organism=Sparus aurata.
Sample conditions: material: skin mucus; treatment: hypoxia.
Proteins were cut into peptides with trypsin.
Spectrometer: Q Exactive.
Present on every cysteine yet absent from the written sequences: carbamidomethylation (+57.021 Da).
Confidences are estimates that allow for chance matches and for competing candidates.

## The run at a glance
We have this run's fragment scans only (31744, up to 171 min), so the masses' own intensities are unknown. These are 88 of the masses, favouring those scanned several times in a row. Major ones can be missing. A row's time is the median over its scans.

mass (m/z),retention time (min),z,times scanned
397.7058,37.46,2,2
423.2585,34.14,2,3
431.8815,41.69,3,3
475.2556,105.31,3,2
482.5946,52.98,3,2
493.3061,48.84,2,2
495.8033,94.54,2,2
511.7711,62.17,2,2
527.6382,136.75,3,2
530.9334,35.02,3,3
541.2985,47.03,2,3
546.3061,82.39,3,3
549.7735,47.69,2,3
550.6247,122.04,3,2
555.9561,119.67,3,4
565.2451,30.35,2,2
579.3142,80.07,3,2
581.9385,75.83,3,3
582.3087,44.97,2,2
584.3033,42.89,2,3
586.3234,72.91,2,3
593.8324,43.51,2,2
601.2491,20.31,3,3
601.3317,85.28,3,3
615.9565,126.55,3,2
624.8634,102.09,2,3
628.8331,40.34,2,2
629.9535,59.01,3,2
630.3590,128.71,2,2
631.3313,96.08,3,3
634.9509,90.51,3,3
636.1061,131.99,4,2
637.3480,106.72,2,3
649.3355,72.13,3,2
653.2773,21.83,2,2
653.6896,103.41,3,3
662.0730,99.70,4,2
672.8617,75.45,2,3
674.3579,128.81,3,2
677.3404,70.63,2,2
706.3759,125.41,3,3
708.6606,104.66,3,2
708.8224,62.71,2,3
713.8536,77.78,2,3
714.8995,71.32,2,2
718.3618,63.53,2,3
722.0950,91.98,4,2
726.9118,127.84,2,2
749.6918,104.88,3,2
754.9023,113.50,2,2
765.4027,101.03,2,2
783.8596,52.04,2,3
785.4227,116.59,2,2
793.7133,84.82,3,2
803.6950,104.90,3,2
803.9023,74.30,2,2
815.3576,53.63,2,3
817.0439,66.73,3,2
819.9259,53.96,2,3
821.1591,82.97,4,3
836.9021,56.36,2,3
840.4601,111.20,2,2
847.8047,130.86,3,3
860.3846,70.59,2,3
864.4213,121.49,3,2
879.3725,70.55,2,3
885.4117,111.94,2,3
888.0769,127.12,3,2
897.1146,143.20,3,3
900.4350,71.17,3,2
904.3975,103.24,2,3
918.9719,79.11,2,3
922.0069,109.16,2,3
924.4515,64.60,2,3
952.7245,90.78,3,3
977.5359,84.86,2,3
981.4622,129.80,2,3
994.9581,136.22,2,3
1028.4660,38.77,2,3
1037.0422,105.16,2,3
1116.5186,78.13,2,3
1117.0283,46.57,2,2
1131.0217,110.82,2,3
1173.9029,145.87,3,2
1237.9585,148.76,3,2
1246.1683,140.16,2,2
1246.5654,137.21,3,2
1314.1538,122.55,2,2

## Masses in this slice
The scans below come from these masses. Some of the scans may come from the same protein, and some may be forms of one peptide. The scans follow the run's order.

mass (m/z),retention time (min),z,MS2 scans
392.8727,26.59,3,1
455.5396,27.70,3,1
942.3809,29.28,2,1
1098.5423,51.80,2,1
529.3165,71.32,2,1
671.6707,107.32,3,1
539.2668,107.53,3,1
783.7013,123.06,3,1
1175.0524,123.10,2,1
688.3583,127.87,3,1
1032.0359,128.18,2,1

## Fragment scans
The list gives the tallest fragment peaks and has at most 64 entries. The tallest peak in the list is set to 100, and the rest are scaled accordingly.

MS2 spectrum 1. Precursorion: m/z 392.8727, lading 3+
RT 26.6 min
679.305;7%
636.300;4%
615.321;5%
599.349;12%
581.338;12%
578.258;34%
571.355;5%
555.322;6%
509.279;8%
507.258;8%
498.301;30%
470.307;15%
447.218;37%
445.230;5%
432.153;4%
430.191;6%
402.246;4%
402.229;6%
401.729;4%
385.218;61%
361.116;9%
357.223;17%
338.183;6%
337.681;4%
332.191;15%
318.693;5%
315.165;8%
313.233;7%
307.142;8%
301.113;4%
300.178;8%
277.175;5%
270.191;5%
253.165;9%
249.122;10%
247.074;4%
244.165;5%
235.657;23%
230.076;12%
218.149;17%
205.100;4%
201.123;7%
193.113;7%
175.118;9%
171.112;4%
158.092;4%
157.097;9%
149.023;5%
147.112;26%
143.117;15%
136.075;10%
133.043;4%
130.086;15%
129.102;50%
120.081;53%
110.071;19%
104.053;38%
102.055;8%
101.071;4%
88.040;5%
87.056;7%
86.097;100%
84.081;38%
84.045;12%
Putative IDs:
  IRDITMDNAK [99%]
Assignments: y(1) = 147.11; y(2) = 218.15; y(3) = 332.19; y(4) = 447.22; y(5) = 578.26; y(6) = 679.31; b(2) = 270.19; b(3) = 385.22; b(3)++ = 193.11; b(4) = 498.30; b(5) = 599.35; b(5)++ = 300.18; y(1)-H2O = 129.10; y(1)-NH3 = 130.09; y(2)-NH3 = 201.12; y(3)-NH3 = 315.17; y(4)-NH3 = 430.19; b(2)-NH3 = 253.17; b(5)-H2O = 581.34; a(3) = 357.22; a(4) = 470.31; a(5) = 571.36; DN internal = 230.08; MD internal = 247.07; DNA internal = 301.11; MDN internal = 361.12; MDNA internal = 432.15; immonium K-NH3 = 84.08; immonium L/I = 86.10; immonium N = 87.06; immonium D = 88.04; immonium M = 104.05

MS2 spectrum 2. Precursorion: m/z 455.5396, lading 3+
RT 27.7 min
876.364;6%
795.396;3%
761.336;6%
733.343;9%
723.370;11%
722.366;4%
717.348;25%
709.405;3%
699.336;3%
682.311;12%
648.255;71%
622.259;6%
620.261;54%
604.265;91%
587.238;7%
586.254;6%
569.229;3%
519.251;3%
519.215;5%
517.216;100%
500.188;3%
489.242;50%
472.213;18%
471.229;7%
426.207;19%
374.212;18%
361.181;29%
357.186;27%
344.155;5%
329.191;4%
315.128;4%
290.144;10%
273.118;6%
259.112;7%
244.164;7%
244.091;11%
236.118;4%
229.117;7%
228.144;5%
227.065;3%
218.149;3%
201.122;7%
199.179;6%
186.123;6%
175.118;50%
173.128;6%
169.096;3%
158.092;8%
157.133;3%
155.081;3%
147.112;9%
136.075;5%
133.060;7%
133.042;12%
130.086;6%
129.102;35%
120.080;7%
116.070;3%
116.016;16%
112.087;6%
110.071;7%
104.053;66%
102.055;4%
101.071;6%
Putative IDs:
  RAECMLDQADR [99%]
Assignments: y(1) = 175.12; y(2) = 290.14; y(3) = 361.18; y(4) = 489.24; y(5) = 604.27; y(6) = 717.35; y(9)++ = 569.23; b(2) = 228.14; b(3) = 357.19; b(4) = 517.22; b(4)++ = 259.11; b(5) = 648.26; b(6) = 761.34; b(7) = 876.36; y(1)-NH3 = 158.09; y(2)-NH3 = 273.12; y(3)-NH3 = 344.16; y(4)-H2O = 471.23; y(4)-NH3 = 472.21; y(4)-H2O++ = 236.12; y(5)-H2O = 586.25; y(5)-NH3 = 587.24; y(6)-H2O = 699.34; b(4)-NH3 = 500.19; a(3) = 329.19; a(5) = 620.26; a(6) = 733.34; LD-CO internal = 201.12; LD internal = 229.12; DQ internal = 244.09; DQA internal = 315.13; immonium Q = 101.07; immonium E = 102.06; immonium M = 104.05; immonium R-NH3 = 112.09; immonium C(cam) = 133.04

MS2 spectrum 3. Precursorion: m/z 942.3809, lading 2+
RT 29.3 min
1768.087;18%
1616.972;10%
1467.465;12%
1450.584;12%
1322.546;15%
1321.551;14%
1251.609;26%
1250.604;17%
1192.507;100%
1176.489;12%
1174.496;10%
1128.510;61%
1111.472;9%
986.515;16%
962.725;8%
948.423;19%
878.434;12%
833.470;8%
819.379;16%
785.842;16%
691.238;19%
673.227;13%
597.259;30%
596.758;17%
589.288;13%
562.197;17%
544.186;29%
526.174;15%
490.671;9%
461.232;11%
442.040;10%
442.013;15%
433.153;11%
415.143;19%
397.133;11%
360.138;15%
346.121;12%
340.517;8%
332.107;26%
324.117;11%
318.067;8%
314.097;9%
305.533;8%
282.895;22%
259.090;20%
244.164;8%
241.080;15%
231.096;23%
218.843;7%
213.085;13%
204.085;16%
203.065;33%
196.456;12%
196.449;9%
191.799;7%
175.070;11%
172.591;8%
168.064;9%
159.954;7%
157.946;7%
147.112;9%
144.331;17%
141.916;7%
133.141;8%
Putative IDs: no peptide assigned

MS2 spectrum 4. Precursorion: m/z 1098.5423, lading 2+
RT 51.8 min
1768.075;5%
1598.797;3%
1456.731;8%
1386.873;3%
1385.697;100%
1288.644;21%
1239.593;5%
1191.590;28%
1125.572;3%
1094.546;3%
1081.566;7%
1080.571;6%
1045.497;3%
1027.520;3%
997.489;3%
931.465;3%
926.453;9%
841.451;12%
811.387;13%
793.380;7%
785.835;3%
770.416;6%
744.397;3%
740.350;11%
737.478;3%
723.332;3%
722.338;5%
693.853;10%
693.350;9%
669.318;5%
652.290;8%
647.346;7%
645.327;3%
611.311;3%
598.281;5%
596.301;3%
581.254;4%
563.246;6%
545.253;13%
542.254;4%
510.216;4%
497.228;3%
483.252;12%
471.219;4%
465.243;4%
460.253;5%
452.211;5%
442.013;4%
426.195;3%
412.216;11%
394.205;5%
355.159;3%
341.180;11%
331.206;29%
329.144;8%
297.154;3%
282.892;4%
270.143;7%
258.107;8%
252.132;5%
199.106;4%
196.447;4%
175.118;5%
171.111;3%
Putative IDs:
  QEAPTAAAAPPPPAPAAAAPADDK [90%]
Assignments: y(5) = 545.25; y(10) = 926.45; y(11) = 997.49; y(12) = 1094.55; y(13) = 1191.59; y(13)++ = 596.30; y(14) = 1288.64; y(15) = 1385.70; y(15)++ = 693.35; y(16) = 1456.73; y(18) = 1598.80; b(2) = 258.11; b(3) = 329.14; b(4) = 426.20; b(6) = 598.28; b(7) = 669.32; b(8) = 740.35; b(9) = 811.39; b(5)-NH3 = 510.22; b(6)-NH3 = 581.25; b(7)-NH3 = 652.29; b(8)-H2O = 722.34; b(8)-NH3 = 723.33; b(9)-H2O = 793.38; PT-CO internal = 171.11; PT internal = 199.11; APT-H2O internal = 252.13; APT internal = 270.14; APTA internal = 341.18; APAD internal = 355.16; PTAAA internal = 412.22; PPPPA internal = 460.25; PTAAAA internal = 483.25; y(15)++ 13C = 693.85

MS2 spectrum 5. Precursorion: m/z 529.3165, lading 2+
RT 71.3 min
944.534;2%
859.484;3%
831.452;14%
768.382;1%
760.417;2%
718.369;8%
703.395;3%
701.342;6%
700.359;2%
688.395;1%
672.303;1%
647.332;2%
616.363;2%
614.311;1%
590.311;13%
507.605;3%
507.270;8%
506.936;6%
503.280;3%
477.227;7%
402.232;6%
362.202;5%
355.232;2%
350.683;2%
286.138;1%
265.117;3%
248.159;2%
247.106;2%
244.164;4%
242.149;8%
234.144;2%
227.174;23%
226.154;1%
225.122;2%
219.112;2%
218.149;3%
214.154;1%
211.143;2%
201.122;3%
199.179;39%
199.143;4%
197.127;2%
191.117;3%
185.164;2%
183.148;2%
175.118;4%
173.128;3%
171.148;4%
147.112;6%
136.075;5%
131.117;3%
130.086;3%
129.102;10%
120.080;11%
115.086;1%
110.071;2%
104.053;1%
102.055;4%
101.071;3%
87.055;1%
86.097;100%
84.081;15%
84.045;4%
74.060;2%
Putative IDs:
  LLLQIDNTK [99%]
Assignments: y(1) = 147.11; y(2) = 248.16; y(3) = 362.20; y(4) = 477.23; y(5) = 590.31; y(6) = 718.37; y(7) = 831.45; y(8) = 944.53; b(2) = 227.17; y(1)-H2O = 129.10; y(1)-NH3 = 130.09; y(6)-H2O = 700.36; y(6)-NH3 = 701.34; y(6)-H2O++ = 350.68; a(2) = 199.18; LQ-CO internal = 214.15; LQ internal = 242.15; LLQ internal = 355.23; immonium T = 74.06; immonium Q-NH3 = 84.05; immonium K-NH3 = 84.08; immonium L/I = 86.10; immonium N = 87.06; immonium Q = 101.07
Looks chimeric with: IKEENPGISIGDIAK [z=3] - y(2) = 218.15; y(5) = 503.28; b(5) = 614.31; y(6) = 616.36; y(7) = 703.40; b(7) = 768.38

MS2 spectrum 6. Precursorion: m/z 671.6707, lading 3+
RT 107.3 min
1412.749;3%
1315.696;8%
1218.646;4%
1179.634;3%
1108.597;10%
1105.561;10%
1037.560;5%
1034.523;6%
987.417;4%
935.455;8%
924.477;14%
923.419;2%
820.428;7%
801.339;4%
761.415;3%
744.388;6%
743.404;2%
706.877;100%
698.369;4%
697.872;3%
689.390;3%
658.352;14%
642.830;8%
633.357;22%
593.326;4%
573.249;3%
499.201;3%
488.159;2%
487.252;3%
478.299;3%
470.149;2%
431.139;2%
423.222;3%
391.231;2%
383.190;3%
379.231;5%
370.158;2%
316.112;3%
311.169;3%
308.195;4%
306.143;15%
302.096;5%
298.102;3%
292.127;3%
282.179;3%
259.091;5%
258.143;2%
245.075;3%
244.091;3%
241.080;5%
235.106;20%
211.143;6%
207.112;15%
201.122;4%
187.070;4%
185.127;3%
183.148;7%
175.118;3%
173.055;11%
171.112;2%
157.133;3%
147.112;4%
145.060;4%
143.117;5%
Putative IDs:
  GDEEGIPPIAVDMSGLREK [99%]
Assignments: y(1) = 147.11; y(6) = 689.39; y(7) = 820.43; y(8) = 935.46; y(9) = 1034.52; y(10) = 1105.56; y(11) = 1218.65; y(12) = 1315.70; y(12)++ = 658.35; y(13) = 1412.75; y(13)++ = 706.88; b(2) = 173.06; b(3) = 302.10; b(4) = 431.14; b(5) = 488.16; y(2)-H2O = 258.14; y(13)-H2O++ = 697.87; y(13)-NH3++ = 698.37; b(5)-H2O = 470.15; a(2) = 145.06; GI-CO internal = 143.12; IA-CO internal = 157.13; GI internal = 171.11; IP-CO internal = 183.15; IA internal = 185.13; EG internal = 187.07; IP internal = 211.14; EE-H2O internal = 241.08; DE internal = 245.08; EE internal = 259.09; PIA internal = 282.18; EEG-H2O internal = 298.10; IPP internal = 308.20; EEG internal = 316.11; PPIA internal = 379.23; PPIAV internal = 478.30; PPIAVD internal = 593.33

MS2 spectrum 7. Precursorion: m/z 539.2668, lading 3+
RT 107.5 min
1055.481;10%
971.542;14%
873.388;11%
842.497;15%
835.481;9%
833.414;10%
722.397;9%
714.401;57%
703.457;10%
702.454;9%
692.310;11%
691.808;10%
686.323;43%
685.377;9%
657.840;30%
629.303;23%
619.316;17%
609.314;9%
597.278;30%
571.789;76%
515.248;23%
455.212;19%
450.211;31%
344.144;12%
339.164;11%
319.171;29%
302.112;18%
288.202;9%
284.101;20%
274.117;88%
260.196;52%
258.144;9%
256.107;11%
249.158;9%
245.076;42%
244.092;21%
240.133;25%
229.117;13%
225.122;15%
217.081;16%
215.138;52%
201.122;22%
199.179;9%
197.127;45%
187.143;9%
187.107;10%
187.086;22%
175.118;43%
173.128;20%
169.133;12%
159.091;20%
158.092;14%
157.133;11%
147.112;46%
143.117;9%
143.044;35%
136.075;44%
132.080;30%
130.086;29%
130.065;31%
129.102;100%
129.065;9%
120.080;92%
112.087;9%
Putative IDs:
  DWDEVEKPLEDLK [99%]
Assignments: y(1) = 147.11; y(2) = 260.20; y(6) = 714.40; y(7) = 842.50; y(8) = 971.54; y(11)++ = 657.84; b(2) = 302.11; y(1)-H2O = 129.10; y(1)-NH3 = 130.09; b(2)-H2O = 284.10; a(2) = 274.12; DEV internal = 344.14; PLED internal = 455.21; immonium W = 159.09

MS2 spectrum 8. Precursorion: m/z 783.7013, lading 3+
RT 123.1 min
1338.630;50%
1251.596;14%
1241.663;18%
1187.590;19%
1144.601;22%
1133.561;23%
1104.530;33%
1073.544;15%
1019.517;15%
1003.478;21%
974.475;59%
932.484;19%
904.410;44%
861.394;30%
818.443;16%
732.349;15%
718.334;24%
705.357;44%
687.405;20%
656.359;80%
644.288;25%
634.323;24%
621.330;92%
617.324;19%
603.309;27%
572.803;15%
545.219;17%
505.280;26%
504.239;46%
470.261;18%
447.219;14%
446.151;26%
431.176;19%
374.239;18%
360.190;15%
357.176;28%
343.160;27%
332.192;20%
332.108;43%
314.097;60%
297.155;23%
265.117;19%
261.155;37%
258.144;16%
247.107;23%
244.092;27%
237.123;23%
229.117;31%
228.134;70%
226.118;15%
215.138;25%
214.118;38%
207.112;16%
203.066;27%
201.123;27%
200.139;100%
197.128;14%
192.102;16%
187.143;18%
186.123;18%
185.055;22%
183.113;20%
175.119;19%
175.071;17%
Putative IDs:
  DSEVNVEIDSQNSNLAEMLNK [99%]
Assignments: y(2) = 261.16; y(3) = 374.24; y(4) = 505.28; y(5) = 634.32; y(6) = 705.36; y(7) = 818.44; y(8) = 932.48; y(9) = 1019.52; y(10) = 1133.56; y(13)++ = 732.35; b(2) = 203.07; b(3) = 332.11; b(4) = 431.18; b(5) = 545.22; b(6) = 644.29; b(2)-H2O = 185.06; b(3)-H2O = 314.10; a(2) = 175.07; EVN internal = 343.16
Looks chimeric with: YTLNVLEDLGDGQK [z=2] - b(2) = 265.12; y(3) = 332.19; y(4) = 447.22; y(5) = 504.24; y(6) = 617.32; y(8) = 861.39; y(9) = 974.48; y(10) = 1073.54; y(11) = 1187.59

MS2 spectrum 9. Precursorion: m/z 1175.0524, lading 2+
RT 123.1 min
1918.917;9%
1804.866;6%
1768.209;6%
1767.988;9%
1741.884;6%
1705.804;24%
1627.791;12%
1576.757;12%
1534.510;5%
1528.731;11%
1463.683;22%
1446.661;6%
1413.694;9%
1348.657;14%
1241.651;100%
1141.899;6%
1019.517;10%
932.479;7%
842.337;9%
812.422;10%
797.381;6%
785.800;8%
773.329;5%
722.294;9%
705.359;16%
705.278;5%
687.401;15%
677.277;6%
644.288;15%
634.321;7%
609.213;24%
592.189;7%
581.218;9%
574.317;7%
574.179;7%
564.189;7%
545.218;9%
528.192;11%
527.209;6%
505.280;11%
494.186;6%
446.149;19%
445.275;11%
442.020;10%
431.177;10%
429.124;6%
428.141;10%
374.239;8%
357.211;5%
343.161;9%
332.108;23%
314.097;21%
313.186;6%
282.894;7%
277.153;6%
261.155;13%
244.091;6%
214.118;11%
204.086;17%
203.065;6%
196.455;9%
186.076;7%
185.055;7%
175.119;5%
Same neutral mass as scan 8, in a different charge state and at about the same time. Recurring here: scan 8's b(6), y(2), y(3), y(4), y(5), y(6), y(8) and y(9).
Putative IDs:
  DSEVNVEIDSQNSNLAEMLNK [99%]
Assignments: y(2) = 261.16; y(3) = 374.24; y(4) = 505.28; y(5) = 634.32; y(6) = 705.36; y(8) = 932.48; y(9) = 1019.52; y(12) = 1348.66; y(13) = 1463.68; y(14) = 1576.76; y(15) = 1705.80; y(16) = 1804.87; y(17) = 1918.92; b(2) = 203.07; b(3) = 332.11; b(4) = 431.18; b(5) = 545.22; b(6) = 644.29; b(7) = 773.33; y(3)-NH3 = 357.21; y(13)-NH3 = 1446.66; b(2)-H2O = 185.06; b(3)-H2O = 314.10; b(5)-H2O = 527.21; b(5)-NH3 = 528.19; VNV internal = 313.19; EVN internal = 343.16

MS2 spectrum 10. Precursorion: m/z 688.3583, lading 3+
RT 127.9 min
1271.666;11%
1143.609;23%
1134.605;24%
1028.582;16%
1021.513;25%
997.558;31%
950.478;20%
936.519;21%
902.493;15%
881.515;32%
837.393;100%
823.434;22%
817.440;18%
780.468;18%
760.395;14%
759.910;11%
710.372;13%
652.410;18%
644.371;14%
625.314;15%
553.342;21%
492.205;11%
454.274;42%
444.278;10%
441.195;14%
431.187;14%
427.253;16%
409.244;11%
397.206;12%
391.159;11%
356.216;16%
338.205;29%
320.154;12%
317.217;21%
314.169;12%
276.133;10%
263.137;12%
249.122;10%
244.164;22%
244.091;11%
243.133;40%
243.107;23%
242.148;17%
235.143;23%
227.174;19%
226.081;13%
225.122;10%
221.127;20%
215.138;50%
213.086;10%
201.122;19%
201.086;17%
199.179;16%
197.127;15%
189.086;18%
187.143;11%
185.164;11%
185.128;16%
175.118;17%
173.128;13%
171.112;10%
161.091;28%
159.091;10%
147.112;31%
Putative IDs:
  TSNQLTFQDFTQVVHGLK [99%]
Assignments: y(1) = 147.11; y(3) = 317.22; y(4) = 454.27; y(5) = 553.34; y(6) = 652.41; y(7) = 780.47; y(8) = 881.52; y(9) = 1028.58; y(10) = 1143.61; y(11) = 1271.67; y(13)++ = 760.40; b(2) = 189.09; b(4) = 431.19; a(2) = 161.09; FQD internal = 391.16; TFQD internal = 492.21

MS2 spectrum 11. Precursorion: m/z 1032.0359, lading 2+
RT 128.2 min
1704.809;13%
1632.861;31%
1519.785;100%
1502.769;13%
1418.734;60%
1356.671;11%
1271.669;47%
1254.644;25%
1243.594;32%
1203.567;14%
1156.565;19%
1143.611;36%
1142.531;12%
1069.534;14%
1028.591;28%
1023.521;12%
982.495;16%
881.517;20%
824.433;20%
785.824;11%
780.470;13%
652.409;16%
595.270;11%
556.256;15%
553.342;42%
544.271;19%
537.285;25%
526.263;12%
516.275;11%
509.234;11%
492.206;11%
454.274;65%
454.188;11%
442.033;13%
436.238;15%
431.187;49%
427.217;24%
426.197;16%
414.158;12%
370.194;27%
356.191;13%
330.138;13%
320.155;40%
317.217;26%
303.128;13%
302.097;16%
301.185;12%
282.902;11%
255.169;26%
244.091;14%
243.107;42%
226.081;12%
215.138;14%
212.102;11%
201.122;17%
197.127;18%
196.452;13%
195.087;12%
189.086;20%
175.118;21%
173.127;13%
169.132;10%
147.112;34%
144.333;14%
Same neutral mass as scan 10, at another charge and at about the same time. Recurring here: that scan's y(4), y(5), y(6), y(7), y(8), y(9), y(10) and y(11).
Putative IDs:
  TSNQLTFQDFTQVVHGLK [99%]
Assignments: y(1) = 147.11; y(3) = 317.22; y(4) = 454.27; y(5) = 553.34; y(6) = 652.41; y(7) = 780.47; y(8) = 881.52; y(9) = 1028.59; y(10) = 1143.61; y(11) = 1271.67; y(12) = 1418.73; y(13) = 1519.79; y(14) = 1632.86; b(2) = 189.09; b(3) = 303.13; b(4) = 431.19; b(5) = 544.27; y(11)-NH3 = 1254.64; y(13)-NH3 = 1502.77; b(4)-NH3 = 414.16; b(5)-H2O = 526.26; a(5) = 516.28; precursor-NH3++ = 1023.52; HG internal = 195.09; LT-H2O internal = 197.13; LT internal = 215.14; NQ internal = 243.11; QD internal = 244.09; SNQ internal = 330.14; NQL internal = 356.19; TFQD internal = 492.21

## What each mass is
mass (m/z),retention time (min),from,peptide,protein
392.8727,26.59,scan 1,IRDITMDNAK,"Keratin, type I cytoskeletal 18-like (A0A671WW90) (or a close relative)"
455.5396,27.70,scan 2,RAECMLDQADR,LCP1
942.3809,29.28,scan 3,unknown,-
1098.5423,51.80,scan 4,QEAPTAAAAPPPPAPAAAAPADDK,"Keratin, type I cytoskeletal 18-like (A0A671WW90) (or a close relative)"
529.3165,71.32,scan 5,LLLQIDNTK,"Keratin, type I cytoskeletal 18-like (A0A671WW90) (or a close relative)"
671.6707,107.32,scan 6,GDEEGIPPIAVDMSGLREK,LCP1
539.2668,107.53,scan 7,DWDEVEKPLEDLK,"Keratin, type I cytoskeletal 18-like (A0A671WW90) (or a close relative)"
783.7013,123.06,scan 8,DSEVNVEIDSQNSNLAEMLNK,"Keratin, type I cytoskeletal 18-like (A0A671WW90) (or a close relative)"
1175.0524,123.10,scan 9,DSEVNVEIDSQNSNLAEMLNK,"Keratin, type I cytoskeletal 18-like (A0A671WW90) (or a close relative)"
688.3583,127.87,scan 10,TSNQLTFQDFTQVVHGLK,LCP1
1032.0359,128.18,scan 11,TSNQLTFQDFTQVVHGLK,LCP1

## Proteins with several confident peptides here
- Scans 1, 4, 5, 7, 8 and 9: 5 peptides of Keratin, type I cytoskeletal 18-like (LOC115577206, A0A671WW90). These scans cover residues 101-124, 169-181, 184-202 and 274-294 of its 554 residues.
- Scans 2, 6, 10 and 11: 3 peptides of Lymphocyte cytosolic protein 1 (L-plastin) (LCP1, A0A671TQQ4). These scans cover residues 61-78, 304-322 and 327-337 of its 508 residues.